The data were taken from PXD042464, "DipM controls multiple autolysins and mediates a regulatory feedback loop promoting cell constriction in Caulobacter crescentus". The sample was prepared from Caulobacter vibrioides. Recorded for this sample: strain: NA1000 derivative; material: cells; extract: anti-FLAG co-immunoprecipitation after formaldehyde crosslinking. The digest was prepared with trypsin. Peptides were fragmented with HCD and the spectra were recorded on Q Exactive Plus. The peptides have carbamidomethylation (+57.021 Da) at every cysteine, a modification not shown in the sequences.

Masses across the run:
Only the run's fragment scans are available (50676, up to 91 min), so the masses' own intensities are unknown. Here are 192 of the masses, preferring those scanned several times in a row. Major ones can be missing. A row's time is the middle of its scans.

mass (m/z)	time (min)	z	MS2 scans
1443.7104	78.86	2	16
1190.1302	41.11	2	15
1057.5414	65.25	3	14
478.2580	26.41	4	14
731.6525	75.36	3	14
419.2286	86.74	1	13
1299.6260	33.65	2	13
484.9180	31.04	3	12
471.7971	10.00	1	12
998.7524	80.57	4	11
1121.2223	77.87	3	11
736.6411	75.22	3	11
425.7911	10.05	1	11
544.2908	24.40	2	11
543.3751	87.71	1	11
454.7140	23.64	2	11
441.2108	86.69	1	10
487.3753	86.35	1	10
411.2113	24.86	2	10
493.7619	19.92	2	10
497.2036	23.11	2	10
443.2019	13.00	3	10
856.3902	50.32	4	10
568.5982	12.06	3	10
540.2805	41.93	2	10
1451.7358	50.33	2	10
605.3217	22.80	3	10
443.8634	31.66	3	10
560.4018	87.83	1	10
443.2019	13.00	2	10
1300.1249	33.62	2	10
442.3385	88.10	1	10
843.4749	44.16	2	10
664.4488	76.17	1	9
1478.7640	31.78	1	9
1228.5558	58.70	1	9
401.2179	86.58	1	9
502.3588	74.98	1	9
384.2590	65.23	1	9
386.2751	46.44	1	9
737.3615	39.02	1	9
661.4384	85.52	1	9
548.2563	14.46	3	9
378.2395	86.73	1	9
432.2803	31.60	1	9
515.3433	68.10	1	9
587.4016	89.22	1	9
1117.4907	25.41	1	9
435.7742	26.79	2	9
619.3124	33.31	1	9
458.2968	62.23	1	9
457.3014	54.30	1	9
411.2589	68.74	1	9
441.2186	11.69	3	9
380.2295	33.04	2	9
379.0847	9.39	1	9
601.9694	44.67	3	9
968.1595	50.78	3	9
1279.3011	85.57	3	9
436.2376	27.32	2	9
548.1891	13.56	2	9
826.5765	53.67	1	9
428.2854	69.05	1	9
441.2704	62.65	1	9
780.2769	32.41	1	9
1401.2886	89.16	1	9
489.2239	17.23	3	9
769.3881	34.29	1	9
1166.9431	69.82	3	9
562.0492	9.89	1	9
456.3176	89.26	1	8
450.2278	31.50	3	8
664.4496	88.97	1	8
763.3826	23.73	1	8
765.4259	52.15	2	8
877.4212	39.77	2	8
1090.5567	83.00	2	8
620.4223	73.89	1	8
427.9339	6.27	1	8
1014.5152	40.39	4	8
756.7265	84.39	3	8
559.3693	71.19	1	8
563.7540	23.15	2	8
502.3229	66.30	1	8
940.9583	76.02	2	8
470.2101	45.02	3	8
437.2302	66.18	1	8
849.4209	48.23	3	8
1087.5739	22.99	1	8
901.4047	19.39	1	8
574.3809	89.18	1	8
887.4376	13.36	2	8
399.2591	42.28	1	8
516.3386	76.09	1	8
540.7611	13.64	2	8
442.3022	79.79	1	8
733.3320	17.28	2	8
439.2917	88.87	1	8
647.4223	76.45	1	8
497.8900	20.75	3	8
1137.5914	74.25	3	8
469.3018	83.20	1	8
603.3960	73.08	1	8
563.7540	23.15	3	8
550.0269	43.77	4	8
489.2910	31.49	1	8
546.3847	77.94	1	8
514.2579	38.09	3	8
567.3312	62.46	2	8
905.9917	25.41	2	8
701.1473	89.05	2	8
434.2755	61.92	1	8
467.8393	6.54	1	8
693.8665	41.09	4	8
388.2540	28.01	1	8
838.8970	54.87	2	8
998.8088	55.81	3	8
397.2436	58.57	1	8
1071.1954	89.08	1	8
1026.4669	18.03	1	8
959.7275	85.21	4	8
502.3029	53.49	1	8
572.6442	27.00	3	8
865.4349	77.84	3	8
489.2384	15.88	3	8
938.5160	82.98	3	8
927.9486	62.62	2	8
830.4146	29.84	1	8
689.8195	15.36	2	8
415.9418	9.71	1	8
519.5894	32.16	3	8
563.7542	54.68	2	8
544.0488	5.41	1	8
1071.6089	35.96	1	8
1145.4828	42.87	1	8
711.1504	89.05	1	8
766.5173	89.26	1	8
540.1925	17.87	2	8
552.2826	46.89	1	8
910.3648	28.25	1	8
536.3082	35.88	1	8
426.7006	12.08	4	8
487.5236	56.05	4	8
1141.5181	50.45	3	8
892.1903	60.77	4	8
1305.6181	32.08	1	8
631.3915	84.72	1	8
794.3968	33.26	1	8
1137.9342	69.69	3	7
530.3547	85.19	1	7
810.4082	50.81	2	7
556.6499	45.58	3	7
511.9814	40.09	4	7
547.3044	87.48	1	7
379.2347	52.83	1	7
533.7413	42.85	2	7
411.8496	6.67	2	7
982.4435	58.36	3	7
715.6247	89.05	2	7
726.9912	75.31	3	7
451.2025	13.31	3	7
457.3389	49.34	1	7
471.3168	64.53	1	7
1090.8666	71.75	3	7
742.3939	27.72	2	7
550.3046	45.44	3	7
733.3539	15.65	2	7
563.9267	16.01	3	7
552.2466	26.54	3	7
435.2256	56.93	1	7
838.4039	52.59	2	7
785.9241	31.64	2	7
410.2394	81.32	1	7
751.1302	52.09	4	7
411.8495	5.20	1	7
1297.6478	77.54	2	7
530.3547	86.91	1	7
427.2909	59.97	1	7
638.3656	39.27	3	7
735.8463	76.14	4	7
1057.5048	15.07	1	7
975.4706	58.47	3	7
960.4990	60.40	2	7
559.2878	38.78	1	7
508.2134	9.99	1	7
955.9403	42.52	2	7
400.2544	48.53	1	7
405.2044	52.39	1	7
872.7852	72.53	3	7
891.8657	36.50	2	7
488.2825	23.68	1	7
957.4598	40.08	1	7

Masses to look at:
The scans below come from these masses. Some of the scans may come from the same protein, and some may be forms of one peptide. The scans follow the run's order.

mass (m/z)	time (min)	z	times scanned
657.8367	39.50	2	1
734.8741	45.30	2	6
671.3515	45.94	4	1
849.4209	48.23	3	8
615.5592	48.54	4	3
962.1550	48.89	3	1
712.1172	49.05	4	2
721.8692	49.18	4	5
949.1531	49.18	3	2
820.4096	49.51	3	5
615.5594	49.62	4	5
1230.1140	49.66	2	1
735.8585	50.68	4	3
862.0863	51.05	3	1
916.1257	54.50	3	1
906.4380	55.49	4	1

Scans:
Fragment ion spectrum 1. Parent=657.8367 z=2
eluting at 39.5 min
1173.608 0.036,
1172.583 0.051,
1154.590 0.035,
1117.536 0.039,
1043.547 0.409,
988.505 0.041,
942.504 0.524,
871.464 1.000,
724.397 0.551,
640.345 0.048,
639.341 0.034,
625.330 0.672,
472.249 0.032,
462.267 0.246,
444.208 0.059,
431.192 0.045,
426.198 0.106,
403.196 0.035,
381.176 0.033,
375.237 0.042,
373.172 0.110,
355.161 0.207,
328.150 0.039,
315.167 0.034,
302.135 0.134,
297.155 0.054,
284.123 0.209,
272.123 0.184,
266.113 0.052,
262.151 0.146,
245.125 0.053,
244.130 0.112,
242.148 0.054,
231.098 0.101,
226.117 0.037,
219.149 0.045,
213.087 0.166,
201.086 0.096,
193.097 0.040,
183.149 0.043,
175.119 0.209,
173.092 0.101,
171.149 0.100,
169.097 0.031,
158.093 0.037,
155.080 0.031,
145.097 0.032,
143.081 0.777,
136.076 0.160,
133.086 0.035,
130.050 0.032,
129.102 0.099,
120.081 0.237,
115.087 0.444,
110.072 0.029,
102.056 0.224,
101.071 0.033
Plausible peptides:
  AAETAFVYSISR (99%)
Marked peaks: 102.056 immonium E; 115.087 a2; 120.081 immonium F; 136.076 immonium Y; 143.081 b2; 145.097 internal-TA-CO; 155.080 internal-TA-H2O; 158.093 y1-NH3; 173.092 internal-TA; 175.119 y1; 201.086 internal-AE; 213.087 internal-ET-H2O; 231.098 internal-ET; 244.130 a3; 245.125 y2-NH3; 262.151 y2; 272.123 b3; 284.123 internal-AET-H2O; 302.135 internal-AET; 355.161 b4-H2O; 373.172 b4; 375.237 y3; 426.198 b5-H2O; 444.208 b5; 462.267 y4; 625.330 y5; 724.397 y6; 871.464 y7; 942.504 y8; 1043.547 y9; 1154.590 y10-H2O; 1172.583 y10

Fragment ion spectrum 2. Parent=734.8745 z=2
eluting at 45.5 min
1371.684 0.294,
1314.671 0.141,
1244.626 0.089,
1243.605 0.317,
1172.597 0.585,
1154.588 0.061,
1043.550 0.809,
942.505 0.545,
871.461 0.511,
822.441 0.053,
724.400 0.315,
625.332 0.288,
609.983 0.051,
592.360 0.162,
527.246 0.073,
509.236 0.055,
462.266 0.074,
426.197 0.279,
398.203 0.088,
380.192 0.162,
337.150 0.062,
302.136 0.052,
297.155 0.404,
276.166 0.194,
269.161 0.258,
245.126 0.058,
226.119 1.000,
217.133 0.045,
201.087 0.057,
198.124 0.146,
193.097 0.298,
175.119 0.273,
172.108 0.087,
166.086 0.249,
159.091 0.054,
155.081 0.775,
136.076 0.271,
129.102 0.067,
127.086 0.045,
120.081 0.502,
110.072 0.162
Compared with scan 1, this peptide measures about 154.08 Da heavier. Shared peaks include that scan's y1, y4, y5, y6, y7, y8, y9 and y10. Shifted by that mass: that scan's b2 to 297.155 (b4 here), b3 to 426.197 (b5 here), b4 to 527.246 (b6 here).
Plausible peptides:
  PGAAETAFVYSISR (99%)
Marked peaks: 120.081 immonium F; 127.086 a2; 136.076 immonium Y; 155.081 b2; 175.119 y1; 198.124 a3; 201.087 internal-AE; 226.119 b3; 245.126 y2-NH3; 269.161 a4; 297.155 b4; 302.136 internal-AET; 398.203 a5; 426.197 b5; 462.266 y4; 509.236 b6-H2O; 527.246 b6; 625.332 y5; 724.400 y6; 871.461 y7; 942.505 y8; 1043.550 y9; 1154.588 y10-H2O; 1172.597 y10; 1314.671 y12; 1371.684 y13

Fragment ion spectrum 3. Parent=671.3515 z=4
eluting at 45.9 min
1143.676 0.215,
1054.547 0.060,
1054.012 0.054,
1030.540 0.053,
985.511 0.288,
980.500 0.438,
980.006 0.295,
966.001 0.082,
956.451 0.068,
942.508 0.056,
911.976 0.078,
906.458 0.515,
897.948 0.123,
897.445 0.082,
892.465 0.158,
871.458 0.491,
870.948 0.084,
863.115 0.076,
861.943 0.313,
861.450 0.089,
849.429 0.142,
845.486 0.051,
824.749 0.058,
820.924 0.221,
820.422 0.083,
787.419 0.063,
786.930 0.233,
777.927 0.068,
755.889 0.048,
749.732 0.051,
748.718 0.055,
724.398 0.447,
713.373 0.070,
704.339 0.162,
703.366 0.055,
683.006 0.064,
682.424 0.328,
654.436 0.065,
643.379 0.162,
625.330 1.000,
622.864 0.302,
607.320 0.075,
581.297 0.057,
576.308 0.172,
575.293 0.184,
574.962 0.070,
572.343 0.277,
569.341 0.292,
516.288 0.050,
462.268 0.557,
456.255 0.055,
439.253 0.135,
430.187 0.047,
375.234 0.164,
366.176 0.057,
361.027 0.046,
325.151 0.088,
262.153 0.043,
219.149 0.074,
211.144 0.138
Compared with scan 2, the neutral mass is about 1213.64 Da heavier. The peaks in common include that scan's y4, y5, y6, y7 and y8.
Plausible peptides:
  PLLDHHFTPRPGAAETAFVYSISR (99%)
Marked peaks: 211.144 b2; 262.153 y2; 366.176 internal-LDH; 375.234 y3; 439.253 b4; 462.268 y4; 576.308 b5; 607.320 y5-H2O; 625.330 y5; 713.373 b6; 724.398 y6; 748.718 y20^3; 755.889 b14^2; 820.422 b15^2; 824.749 y22^3; 861.450 y16^2; 861.943 b16-H2O^2; 870.948 b16^2; 871.458 y7; 897.445 b17-H2O^2; 897.948 b17-NH3^2; 906.458 b17^2; 911.976 y17^2; 942.508 y8; 980.006 b18^2; 980.500 b18^2 13C; 985.511 y18^2

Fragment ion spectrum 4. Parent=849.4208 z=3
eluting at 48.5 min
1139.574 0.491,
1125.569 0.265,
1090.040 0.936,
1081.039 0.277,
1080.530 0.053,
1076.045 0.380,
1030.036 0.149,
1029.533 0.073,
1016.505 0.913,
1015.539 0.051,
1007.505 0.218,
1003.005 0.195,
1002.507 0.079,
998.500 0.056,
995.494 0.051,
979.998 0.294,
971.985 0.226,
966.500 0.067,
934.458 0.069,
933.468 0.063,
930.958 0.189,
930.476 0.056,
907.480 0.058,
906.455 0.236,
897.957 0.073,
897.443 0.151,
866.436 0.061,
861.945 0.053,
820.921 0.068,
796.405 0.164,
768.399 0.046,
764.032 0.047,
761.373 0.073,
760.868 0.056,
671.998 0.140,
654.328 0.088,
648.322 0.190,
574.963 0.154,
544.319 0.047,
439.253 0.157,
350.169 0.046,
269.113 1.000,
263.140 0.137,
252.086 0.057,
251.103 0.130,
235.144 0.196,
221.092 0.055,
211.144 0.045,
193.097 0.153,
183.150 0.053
Plausible peptides:
  GYPLLDHHFTPRPGAAETAFVYS (90%)
Marked peaks: 183.150 internal-PL-CO; 193.097 a2; 211.144 internal-PL; 221.092 b2; 235.144 internal-VY-CO; 251.103 y2-H2O; 263.140 internal-VY; 269.113 y2; 350.169 y3-H2O; 439.253 internal-PLLD; 544.319 b5; 796.405 b7; 930.476 b17^2; 933.468 b8; 971.985 b18-H2O^2; 1007.505 b19-H2O^2; 1016.505 b19^2; 1080.530 b9; 1081.039 b20-H2O^2; 1090.040 b20^2; 1139.574 b21^2

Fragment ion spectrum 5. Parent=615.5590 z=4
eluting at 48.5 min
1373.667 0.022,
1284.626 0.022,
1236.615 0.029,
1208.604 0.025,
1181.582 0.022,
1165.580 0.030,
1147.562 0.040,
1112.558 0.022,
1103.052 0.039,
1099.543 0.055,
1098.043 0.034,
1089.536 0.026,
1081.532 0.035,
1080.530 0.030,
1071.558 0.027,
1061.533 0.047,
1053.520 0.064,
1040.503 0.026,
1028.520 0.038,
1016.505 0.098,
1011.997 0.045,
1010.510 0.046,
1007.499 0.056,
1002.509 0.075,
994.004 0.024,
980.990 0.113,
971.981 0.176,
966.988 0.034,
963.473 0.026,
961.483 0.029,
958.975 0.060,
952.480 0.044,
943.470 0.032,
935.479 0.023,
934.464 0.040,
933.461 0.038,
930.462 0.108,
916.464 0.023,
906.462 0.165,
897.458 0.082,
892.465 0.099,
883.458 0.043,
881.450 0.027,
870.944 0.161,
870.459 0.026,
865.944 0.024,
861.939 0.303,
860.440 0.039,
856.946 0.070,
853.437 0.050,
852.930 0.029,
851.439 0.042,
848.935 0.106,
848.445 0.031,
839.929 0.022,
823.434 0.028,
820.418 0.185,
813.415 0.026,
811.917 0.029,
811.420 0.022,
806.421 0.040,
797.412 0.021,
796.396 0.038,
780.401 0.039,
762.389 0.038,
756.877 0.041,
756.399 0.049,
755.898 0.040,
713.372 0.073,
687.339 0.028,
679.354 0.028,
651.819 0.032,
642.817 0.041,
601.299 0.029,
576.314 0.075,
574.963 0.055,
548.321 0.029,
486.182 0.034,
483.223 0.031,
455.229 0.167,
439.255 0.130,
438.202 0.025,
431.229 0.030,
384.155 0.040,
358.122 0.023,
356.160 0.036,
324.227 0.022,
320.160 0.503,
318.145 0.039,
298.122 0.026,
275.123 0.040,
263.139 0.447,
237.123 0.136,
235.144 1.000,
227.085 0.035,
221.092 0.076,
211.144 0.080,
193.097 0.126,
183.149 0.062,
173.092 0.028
Against scan 4, this peptide measures about 87.03 Da lighter. Shared peaks include scan 4's b2, b7, b8, b9, b17^2 and b19^2.
Plausible peptides:
  GYPLLDHHFTPRPGAAETAFVY (99%)
Marked peaks: 193.097 a2; 221.092 b2; 263.139 y2-H2O; 318.145 b3; 431.229 b4; 796.396 b7; 856.946 b16-H2O^2; 865.944 b16^2; 930.462 b17^2; 933.461 b8; 934.464 b8 13C; 971.981 b18-H2O^2; 980.990 b18^2; 1007.499 y10-H2O; 1016.505 b19^2; 1071.558 y19^2; 1080.530 b9; 1081.532 b20-NH3^2; 1181.582 b10

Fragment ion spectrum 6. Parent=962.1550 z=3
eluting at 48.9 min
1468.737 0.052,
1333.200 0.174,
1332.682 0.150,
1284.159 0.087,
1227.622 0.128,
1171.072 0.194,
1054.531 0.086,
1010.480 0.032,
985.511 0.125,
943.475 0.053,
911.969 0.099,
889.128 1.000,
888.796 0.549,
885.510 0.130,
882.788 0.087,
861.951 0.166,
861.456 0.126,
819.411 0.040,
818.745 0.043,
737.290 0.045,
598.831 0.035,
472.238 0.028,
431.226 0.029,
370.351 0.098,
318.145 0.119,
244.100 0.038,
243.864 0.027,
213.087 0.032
Plausible peptides:
  GYPLLD[Dehydrated]HHFTPRPGAAETAFVYSISR (35%)
Marked peaks: 318.145 b3; 431.226 b4; 861.456 y16^2; 861.951 y16^2 13C; 888.796 y24^3; 889.128 y24^3 13C; 911.969 y17^2; 985.511 y18^2; 1171.072 y21^2; 1227.622 y22^2; 1284.159 y23^2; 1332.682 y24^2; 1468.737 y14

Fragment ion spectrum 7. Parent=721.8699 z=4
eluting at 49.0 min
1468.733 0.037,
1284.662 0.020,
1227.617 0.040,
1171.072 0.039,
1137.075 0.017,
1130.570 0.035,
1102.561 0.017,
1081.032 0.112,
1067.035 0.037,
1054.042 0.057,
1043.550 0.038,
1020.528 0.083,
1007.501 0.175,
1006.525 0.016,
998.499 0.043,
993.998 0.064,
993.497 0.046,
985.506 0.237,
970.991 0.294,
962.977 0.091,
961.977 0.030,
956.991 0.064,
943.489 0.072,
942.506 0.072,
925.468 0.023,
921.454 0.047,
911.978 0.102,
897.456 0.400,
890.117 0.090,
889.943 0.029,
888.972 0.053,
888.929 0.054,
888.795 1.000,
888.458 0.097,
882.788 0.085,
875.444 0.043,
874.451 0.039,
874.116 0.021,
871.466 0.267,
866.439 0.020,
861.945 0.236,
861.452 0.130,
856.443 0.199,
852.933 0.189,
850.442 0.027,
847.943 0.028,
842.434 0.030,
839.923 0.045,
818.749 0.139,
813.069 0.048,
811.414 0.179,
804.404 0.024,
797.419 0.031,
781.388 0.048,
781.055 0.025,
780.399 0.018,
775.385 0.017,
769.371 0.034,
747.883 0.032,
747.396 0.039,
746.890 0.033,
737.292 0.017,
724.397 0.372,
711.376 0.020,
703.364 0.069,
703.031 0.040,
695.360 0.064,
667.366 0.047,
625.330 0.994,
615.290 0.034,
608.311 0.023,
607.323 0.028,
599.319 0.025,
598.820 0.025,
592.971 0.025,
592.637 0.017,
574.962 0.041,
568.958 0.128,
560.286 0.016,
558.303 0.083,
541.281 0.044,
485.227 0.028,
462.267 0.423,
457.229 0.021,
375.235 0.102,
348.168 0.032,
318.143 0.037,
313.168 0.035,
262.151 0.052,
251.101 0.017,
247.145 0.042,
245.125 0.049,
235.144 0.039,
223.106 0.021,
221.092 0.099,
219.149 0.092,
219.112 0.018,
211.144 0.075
Compared with scan 3, the neutral mass is about 202.07 Da heavier. Shared peaks include scan 3's y4, y5, y6, y7, y8, y16^2, y17^2 and y18^2. Moved by the same mass, divided by the ion's charge: scan 3's b15^2 to 921.454 (b17^2 here), b17^2 to 1007.501 (b19^2 here), b18^2 to 1081.032 (b20^2 here).
Plausible peptides:
  GYPLLD[Dehydrated]HHFTPRPGAAETAFVYSISR (85%)
Marked peaks: 211.144 internal-PL; 219.112 internal-AF; 219.149 internal-FV-CO; 221.092 b2; 223.106 internal-YS-CO; 245.125 y2-NH3; 247.145 internal-FV; 251.101 internal-YS; 262.151 y2; 313.168 y5^2; 318.143 b3; 348.168 internal-LD[Dehydrated]H; 375.235 y3; 462.267 y4; 485.227 internal-LD[Dehydrated]HH; 558.303 internal-PLLD[Dehydrated]H; 607.323 y5-H2O; 625.330 y5; 695.360 internal-PLLD[Dehydrated]HH; 703.031 y19^3; 703.364 y19^3 13C; 724.397 y6; 781.055 y21^3; 781.388 y21^3 13C; 804.404 y15-NH3^2; 818.749 y22^3; 852.933 y16-NH3^2; 856.443 y23^3; 861.452 y16^2; 871.466 y7; 888.795 y24^3; 911.978 y17^2; 921.454 b17^2; 925.468 y8-NH3; 942.506 y8; 962.977 b18-H2O^2; 985.506 y18^2; 998.499 b19-H2O^2; 1007.501 b19^2; 1043.550 y9; 1054.042 y19^2; 1081.032 b20^2; 1130.570 b21^2; 1171.072 y21^2; 1227.617 y22^2; 1468.733 y14

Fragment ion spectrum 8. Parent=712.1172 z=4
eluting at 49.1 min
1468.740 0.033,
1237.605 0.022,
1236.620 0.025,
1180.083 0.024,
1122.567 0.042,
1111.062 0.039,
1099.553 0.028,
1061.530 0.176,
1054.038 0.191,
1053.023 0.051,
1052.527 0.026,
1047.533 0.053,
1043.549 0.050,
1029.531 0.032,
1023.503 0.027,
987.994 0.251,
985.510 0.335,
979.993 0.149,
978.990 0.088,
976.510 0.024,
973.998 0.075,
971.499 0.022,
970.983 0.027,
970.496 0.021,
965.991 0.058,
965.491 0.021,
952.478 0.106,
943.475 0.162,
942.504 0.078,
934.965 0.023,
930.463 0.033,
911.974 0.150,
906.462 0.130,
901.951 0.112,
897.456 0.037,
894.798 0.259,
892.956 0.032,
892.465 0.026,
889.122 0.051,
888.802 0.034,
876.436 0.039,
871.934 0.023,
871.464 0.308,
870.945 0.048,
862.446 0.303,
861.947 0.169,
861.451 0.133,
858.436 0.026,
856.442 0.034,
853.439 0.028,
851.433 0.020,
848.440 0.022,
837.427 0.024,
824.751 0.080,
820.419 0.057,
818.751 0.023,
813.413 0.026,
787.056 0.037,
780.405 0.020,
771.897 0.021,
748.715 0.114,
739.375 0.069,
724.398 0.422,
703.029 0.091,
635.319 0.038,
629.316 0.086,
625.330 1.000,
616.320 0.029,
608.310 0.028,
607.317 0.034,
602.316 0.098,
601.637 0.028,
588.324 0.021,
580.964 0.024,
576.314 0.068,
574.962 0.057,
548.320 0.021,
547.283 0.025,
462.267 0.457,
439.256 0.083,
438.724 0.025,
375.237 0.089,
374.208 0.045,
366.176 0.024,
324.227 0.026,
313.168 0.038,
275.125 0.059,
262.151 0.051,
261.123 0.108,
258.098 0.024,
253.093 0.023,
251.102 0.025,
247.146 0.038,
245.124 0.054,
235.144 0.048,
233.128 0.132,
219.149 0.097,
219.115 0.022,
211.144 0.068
Against scan 3, this peptide measures about 163.06 Da heavier. The peaks in common include scan 3's y6, y7, y8, y16^2, y17^2, y18^2, y20^3 and y22^3. Shifted by that mass, divided by the ion's charge: scan 3's b2 to 374.208 (b3 here), b4 to 602.316 (b5 here), b5 to 739.375 (b6 here), b6 to 876.436 (b7 here), b14^2 to 837.427 (b15^2 here).
Plausible peptides:
  YPLLDHHFTPRPGAAETAFVYSISR (99%)
Marked peaks: 211.144 internal-PL; 219.149 internal-FV-CO; 233.128 a2; 245.124 y2-NH3; 247.146 internal-FV; 251.102 internal-YS; 253.093 internal-DH; 261.123 b2; 262.151 y2; 275.125 internal-HH; 313.168 y5^2; 324.227 internal-PLL; 366.176 internal-LDH; 374.208 b3; 375.237 y3; 438.724 b7^2; 439.256 internal-PLLD; 462.267 y4; 576.314 internal-PLLDH; 601.637 b16^3; 602.316 b5; 607.317 y5-H2O; 625.330 y5; 635.319 b17^3; 703.029 y19^3; 724.398 y6; 739.375 b6; 748.715 y20^3; 787.056 y21^3; 824.751 y22^3; 837.427 b15^2; 848.440 a7; 861.451 y16^2; 861.947 y16^2 13C; 862.446 y23^3; 871.464 y7; 876.436 b7; 894.798 y24^3; 901.951 b16^2; 911.974 y17^2; 942.504 y8; 943.475 b17-H2O^2; 952.478 b17^2; 976.510 y18-H2O^2; 978.990 b18-H2O^2; 985.510 y18^2; 987.994 b18^2; 1023.503 b8; 1043.549 y9; 1052.527 b19-H2O^2; 1053.023 b19-NH3^2; 1054.038 y19^2; 1061.530 b19^2; 1111.062 b20^2; 1122.567 y20^2; 1180.083 y21^2; 1236.620 y22^2; 1468.740 y14

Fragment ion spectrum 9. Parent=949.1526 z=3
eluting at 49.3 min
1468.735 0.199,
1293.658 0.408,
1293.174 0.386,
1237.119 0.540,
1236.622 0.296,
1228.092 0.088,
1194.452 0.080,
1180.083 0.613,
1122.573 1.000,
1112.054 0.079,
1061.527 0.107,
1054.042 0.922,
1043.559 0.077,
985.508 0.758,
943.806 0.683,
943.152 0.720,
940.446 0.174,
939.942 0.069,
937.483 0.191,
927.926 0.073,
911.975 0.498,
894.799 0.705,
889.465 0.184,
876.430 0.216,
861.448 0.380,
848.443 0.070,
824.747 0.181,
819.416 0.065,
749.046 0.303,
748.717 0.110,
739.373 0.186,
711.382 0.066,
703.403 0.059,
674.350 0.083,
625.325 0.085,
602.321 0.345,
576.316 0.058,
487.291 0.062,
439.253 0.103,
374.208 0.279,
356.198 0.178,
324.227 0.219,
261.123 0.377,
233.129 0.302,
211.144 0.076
The same neutral mass as scan 8, at another charge and at about the same time. The peaks in common include that scan's y17^2, y18^2, y19^2, y20^2, y21^2, y22^2, y22^3 and y24^3.
Plausible peptides:
  YPLLDHHFTPRPGAAETAFVYSISR (98%)
Marked peaks: 211.144 internal-PL; 233.129 a2; 261.123 b2; 324.227 internal-PLL; 356.198 b3-H2O; 374.208 b3; 439.253 internal-PLLD; 487.291 b4; 576.316 internal-PLLDH; 602.321 b5; 625.325 y5; 711.382 a6; 739.373 b6; 824.747 y22^3; 848.443 a7; 861.448 y16^2; 876.430 b7; 894.799 y24^3; 911.975 y17^2; 943.152 precursor-H2O^3; 985.508 y18^2; 1043.559 y9; 1054.042 y19^2; 1061.527 b19^2; 1122.573 y20^2; 1180.083 y21^2; 1228.092 y22-NH3^2; 1236.622 y22^2; 1237.119 y22^2 13C; 1293.174 y23^2; 1468.735 y14

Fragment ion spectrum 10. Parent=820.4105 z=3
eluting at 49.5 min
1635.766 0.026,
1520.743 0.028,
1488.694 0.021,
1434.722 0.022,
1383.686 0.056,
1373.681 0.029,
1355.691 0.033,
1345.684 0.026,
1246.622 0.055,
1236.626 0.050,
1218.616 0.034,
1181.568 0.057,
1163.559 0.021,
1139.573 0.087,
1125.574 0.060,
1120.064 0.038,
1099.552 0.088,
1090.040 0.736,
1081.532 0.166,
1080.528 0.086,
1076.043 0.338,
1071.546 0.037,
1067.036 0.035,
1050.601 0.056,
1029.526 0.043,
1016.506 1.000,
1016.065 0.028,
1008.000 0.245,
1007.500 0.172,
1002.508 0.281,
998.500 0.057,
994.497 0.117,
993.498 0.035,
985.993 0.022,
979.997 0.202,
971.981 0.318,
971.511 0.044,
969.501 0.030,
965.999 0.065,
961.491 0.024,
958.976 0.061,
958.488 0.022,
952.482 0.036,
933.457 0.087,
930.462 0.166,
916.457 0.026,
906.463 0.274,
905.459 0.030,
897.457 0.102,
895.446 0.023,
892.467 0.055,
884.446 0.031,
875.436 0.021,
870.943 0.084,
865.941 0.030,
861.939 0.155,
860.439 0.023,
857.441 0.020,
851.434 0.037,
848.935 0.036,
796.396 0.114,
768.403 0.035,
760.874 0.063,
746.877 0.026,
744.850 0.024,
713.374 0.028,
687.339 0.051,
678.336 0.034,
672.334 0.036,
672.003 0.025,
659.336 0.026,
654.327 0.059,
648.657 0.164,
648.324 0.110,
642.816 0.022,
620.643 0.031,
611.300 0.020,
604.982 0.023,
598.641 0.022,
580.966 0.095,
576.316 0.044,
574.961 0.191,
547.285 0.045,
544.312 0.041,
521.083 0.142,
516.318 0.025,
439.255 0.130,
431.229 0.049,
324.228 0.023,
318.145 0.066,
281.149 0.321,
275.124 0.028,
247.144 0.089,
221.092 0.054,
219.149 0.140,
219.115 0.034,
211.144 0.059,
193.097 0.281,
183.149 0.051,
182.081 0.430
Same neutral mass as scan 5, in a different charge state. The peaks in common include that scan's b7, b8, b9, b10, b16^2, b17^2, b19^2 and y19^2.
Plausible peptides:
  GYPLLDHHFTPRPGAAETAFVY (99%)
Marked peaks: 182.081 y1; 183.149 internal-PL-CO; 193.097 a2; 211.144 internal-PL; 219.115 internal-AF; 219.149 internal-FV-CO; 221.092 b2; 247.144 internal-FV; 275.124 internal-HH; 281.149 y2; 318.145 b3; 324.228 internal-PLL; 431.229 b4; 439.255 internal-PLLD; 516.318 a5; 544.312 b5; 576.316 internal-PLLDH; 659.336 b6; 713.374 internal-PLLDHH; 768.403 a7; 796.396 b7; 865.941 b16^2; 905.459 a8; 930.462 b17^2; 933.457 b8; 971.981 b18-H2O^2; 1008.000 b19-NH3^2; 1016.506 b19^2; 1071.546 y19^2; 1080.528 b9; 1081.532 b20-NH3^2; 1090.040 b20^2; 1120.064 y20^2; 1139.573 b21^2; 1163.559 b10-H2O; 1181.568 b10; 1434.722 b12

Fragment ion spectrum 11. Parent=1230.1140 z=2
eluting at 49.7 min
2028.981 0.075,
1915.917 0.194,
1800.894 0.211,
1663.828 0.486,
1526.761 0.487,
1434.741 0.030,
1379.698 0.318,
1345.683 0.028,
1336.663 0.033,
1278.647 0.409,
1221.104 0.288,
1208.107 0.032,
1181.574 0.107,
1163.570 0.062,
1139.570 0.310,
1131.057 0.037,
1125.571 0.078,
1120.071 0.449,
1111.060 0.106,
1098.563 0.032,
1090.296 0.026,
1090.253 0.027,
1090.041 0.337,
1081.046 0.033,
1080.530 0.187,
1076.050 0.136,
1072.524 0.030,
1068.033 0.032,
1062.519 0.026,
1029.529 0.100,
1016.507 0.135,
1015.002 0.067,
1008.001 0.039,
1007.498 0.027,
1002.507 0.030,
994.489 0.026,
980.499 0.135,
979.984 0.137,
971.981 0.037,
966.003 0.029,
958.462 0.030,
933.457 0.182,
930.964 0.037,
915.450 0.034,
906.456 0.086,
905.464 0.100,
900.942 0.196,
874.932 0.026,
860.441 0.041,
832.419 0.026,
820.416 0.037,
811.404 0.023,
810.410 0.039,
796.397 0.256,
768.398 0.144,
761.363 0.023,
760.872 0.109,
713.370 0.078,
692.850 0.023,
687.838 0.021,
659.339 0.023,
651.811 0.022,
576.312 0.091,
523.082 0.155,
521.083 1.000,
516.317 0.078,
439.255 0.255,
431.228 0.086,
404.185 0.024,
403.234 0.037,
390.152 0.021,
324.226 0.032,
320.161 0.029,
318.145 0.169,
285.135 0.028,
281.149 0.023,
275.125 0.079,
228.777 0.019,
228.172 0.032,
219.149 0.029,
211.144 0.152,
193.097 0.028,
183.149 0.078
Same neutral mass as scan 10, at another charge and at about the same time. The peaks in common include that scan's b9, b10, b12, b19^2, b20^2, b21^2, y2 and y20^2.
Plausible peptides:
  GYPLLDHHFTPRPGAAETAFVY (99%)
Marked peaks: 183.149 internal-PL-CO; 193.097 a2; 211.144 internal-PL; 275.125 internal-HH; 281.149 y2; 285.135 internal-HF; 318.145 b3; 320.161 internal-TAF; 324.226 internal-PLL; 390.152 internal-DHH; 403.234 a4; 431.228 b4; 439.255 internal-PLLD; 576.312 internal-PLLDH; 659.339 b6; 713.370 internal-PLLDHH; 796.397 b7; 832.419 y15^2; 900.942 y16^2; 905.464 a8; 915.450 b8-H2O; 933.457 b8; 958.462 y17^2; 971.981 b18-H2O^2; 1007.498 y10-H2O; 1008.001 b19-NH3^2; 1015.002 y18^2; 1016.507 b19^2; 1062.519 b9-H2O; 1080.530 b9; 1081.046 b20-H2O^2; 1090.041 b20^2; 1111.060 y20-H2O^2; 1120.071 y20^2; 1131.057 b21-NH3^2; 1139.570 b21^2; 1163.570 b10-H2O; 1181.574 b10; 1221.104 precursor-H2O^2; 1278.647 b11; 1379.698 y13; 1434.741 b12; 1526.761 y14; 1663.828 y15; 1800.894 y16; 1915.917 y17; 2028.981 y18

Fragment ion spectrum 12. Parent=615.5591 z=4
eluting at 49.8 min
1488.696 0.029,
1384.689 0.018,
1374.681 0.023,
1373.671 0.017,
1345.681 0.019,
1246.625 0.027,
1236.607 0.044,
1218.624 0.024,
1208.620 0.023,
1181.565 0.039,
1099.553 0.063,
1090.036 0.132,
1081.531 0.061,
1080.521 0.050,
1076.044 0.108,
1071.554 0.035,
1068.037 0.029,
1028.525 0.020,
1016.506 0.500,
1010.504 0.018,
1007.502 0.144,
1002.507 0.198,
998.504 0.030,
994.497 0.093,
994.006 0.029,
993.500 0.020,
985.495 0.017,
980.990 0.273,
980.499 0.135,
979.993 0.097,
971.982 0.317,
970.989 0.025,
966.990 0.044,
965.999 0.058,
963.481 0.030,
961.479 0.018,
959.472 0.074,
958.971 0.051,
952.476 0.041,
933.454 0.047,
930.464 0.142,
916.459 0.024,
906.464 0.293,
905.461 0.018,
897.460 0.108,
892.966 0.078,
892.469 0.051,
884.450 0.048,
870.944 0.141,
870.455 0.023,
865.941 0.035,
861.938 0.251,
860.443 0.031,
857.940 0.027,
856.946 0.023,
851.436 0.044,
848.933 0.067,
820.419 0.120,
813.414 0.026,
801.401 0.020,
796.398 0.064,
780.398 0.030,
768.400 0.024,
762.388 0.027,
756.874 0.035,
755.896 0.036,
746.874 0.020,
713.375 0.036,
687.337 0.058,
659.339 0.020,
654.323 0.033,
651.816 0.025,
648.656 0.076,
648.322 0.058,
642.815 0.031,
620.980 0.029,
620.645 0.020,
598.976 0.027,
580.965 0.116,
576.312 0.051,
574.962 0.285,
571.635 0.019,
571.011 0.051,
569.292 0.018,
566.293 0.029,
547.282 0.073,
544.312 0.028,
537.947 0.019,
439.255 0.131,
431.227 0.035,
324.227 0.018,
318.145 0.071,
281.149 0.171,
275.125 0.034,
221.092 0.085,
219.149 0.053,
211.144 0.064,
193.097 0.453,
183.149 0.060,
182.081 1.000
The same precursor as scan 5. The peaks in common include scan 5's b7, b8, b9, b10, b16^2, b17^2, b18^2 and b19^2.
Plausible peptides:
  GYPLLDHHFTPRPGAAETAFVY (99%)
Marked peaks: 182.081 y1; 183.149 internal-PL-CO; 193.097 a2; 211.144 internal-PL; 221.092 b2; 275.125 internal-HH; 281.149 y2; 318.145 b3; 324.227 internal-PLL; 431.227 b4; 439.255 internal-PLLD; 544.312 b5; 576.312 internal-PLLDH; 620.645 b17^3; 620.980 b17^3 13C; 654.323 b18^3; 659.339 b6; 713.375 internal-PLLDHH; 768.400 a7; 796.398 b7; 801.401 y21^3; 865.941 b16^2; 905.461 a8; 930.464 b17^2; 933.454 b8; 971.982 b18-H2O^2; 980.990 b18^2; 1016.506 b19^2; 1080.521 b9; 1081.531 b20-NH3^2; 1090.036 b20^2; 1181.565 b10

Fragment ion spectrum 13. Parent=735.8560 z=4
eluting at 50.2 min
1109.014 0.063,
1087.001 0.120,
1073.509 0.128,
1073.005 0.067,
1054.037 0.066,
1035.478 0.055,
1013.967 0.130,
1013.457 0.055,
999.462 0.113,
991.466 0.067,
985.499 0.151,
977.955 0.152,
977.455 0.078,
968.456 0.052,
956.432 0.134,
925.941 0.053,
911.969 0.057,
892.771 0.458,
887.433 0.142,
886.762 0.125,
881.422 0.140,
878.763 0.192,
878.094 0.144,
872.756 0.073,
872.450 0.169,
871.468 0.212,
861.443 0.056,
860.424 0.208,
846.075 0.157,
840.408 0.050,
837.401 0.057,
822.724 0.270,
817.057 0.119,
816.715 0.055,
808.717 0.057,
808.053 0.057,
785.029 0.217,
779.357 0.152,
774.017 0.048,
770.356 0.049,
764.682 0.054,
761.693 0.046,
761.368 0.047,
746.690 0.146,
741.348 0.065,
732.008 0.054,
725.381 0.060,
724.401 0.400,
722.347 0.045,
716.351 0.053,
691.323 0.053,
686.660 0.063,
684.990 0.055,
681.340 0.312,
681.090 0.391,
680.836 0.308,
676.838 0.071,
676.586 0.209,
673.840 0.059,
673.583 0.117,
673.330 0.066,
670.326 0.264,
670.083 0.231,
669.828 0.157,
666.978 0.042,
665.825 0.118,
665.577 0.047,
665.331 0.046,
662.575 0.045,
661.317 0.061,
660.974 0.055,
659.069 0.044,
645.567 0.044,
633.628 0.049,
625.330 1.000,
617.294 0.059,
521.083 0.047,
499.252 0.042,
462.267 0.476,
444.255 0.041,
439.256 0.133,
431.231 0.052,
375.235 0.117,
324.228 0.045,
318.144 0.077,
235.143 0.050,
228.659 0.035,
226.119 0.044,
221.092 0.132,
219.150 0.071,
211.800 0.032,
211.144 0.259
Relative to scan 7, this peptide measures about 55.94 Da heavier. The peaks in common include scan 7's y4, y5, y6, y7, y16^2, y17^2, y18^2 and y19^2. Shifted by that mass, divided by the ion's charge: scan 7's b19^2 to 1035.478, b20^2 to 1109.014, y22^3 to 837.401.
Plausible peptides:
  GYPLLDHHFTPRPGAAETAFVYSISR plus a calcium ion in place of two protons (+37.947 Da), site not determined (90%)
Marked peaks: 221.092 b2; 226.119 internal-PGA; 318.144 b3; 324.228 internal-PLL; 375.235 y3; 431.231 b4; 444.255 y4-H2O; 462.267 y4; 625.330 y5; 666.978 b18^3; 680.836 y24^4; 681.090 y24^4 13C; 681.340 y24^4 13C2; 724.401 y6; 837.401 y22^3; 861.443 y16^2; 871.468 y7; 911.969 y17^2; 985.499 y18^2; 1035.478 b19^2; 1054.037 y19^2; 1109.014 b20^2

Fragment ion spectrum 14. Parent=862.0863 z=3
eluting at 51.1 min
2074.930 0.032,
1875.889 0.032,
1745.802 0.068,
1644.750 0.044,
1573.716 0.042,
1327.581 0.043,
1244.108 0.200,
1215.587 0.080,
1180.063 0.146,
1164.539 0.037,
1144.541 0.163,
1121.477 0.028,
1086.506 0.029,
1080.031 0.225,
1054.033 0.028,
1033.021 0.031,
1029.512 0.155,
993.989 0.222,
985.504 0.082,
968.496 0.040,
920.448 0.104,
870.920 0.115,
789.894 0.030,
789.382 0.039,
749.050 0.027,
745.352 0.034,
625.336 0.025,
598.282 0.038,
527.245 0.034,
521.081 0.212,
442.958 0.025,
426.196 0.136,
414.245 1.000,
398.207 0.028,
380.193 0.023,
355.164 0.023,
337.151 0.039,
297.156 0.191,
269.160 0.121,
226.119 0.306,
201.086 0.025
Against scan 2, this peptide measures about 1115.50 Da heavier. Recurring here: scan 2's b3, b4, b5 and b6.
Plausible peptides:
  PGAAETAFVYSISRQESNFDPAAR (99%)
Marked peaks: 201.086 internal-AE; 226.119 b3; 269.160 a4; 297.156 b4; 355.164 internal-DPAA; 414.245 y4; 426.196 b5; 527.245 b6; 598.282 b7; 745.352 b8; 789.382 y14^2; 789.894 b15^2; 870.920 y15^2; 920.448 y16^2; 993.989 y17^2; 1029.512 y18^2; 1080.031 y19^2; 1144.541 y20^2; 1180.063 y21^2; 1215.587 y22^2; 1244.108 y23^2

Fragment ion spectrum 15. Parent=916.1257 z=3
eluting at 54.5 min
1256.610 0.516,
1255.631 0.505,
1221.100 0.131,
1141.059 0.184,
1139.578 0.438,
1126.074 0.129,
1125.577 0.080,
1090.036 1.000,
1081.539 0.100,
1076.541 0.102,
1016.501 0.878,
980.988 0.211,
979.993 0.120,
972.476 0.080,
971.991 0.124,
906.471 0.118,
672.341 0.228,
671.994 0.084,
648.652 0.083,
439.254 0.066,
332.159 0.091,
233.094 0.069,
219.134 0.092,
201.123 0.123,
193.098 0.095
Plausible peptides:
  GYPLLDHHFTPRPGAAETAFVYSIS (90%)
Marked peaks: 193.098 a2; 201.123 y2-H2O; 219.134 y2; 439.254 internal-PLLD; 971.991 b18-H2O^2; 972.476 b18-NH3^2; 980.988 b18^2; 1016.501 y9; 1081.539 b20-NH3^2; 1090.036 b20^2; 1139.578 b21^2; 1221.100 b22^2; 1255.631 b23-H2O^2

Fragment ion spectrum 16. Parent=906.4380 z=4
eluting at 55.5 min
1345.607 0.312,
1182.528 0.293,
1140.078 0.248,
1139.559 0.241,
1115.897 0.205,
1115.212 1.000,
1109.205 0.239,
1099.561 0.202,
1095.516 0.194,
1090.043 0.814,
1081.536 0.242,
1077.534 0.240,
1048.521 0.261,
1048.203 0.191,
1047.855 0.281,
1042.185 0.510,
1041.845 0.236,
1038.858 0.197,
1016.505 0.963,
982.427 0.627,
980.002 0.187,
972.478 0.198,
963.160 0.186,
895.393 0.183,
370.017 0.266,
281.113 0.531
Relative to scan 15, the neutral mass is about 876.37 Da heavier. Shared peaks include that scan's b20^2 and b21^2. Shifted by that mass: that scan's y2 to 1095.516 (y9 here).
Plausible peptides:
  GYPLLDHHFTPRPGAAETAFVYSISRQESNFD (90%)
Marked peaks: 281.113 y2; 895.393 y7; 972.478 b18-NH3^2; 982.427 y8; 1016.505 b19^2; 1047.855 b28^3; 1081.536 b20-NH3^2; 1090.043 b20^2; 1095.516 y9; 1139.559 b21^2; 1182.528 y10; 1345.607 y11

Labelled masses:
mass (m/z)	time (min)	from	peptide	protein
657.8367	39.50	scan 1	AAETAFVYSISR	sdpA
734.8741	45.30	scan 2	PGAAETAFVYSISR	sdpA
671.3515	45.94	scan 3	PLLDHHFTPRPGAAETAFVYSISR	sdpA
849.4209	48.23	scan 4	GYPLLDHHFTPRPGAAETAFVYS	sdpA
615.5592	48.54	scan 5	GYPLLDHHFTPRPGAAETAFVY	sdpA
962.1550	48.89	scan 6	GYPLLD[Dehydrated]HHFTPRPGAAETAFVYSISR (only a guess)	sdpA, if the peptide is right
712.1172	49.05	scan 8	YPLLDHHFTPRPGAAETAFVYSISR	sdpA
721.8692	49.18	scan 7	GYPLLD[Dehydrated]HHFTPRPGAAETAFVYSISR	sdpA
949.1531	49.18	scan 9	YPLLDHHFTPRPGAAETAFVYSISR	sdpA
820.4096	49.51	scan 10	GYPLLDHHFTPRPGAAETAFVY	sdpA
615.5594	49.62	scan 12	GYPLLDHHFTPRPGAAETAFVY	sdpA
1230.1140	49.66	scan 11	GYPLLDHHFTPRPGAAETAFVY	sdpA
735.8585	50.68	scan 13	GYPLLDHHFTPRPGAAETAFVYSISR, carrying a calcium ion in place of two protons (+37.947 Da) at an undetermined site	sdpA
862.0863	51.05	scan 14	PGAAETAFVYSISRQESNFDPAAR	sdpA
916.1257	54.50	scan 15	GYPLLDHHFTPRPGAAETAFVYSIS	sdpA
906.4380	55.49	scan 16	GYPLLDHHFTPRPGAAETAFVYSISRQESNFD	sdpA

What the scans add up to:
- Scans 1, 2, 3, 4, 5, 7, 8, 9, 10, 11, 12, 13, 14, 15 and 16: 10 peptides of Soluble lytic murein transglycosylase SdpA (sdpA, A0A0H3C7P1). These scans cover residues 512-547 of its 699 residues. Scan 6 may belong here too.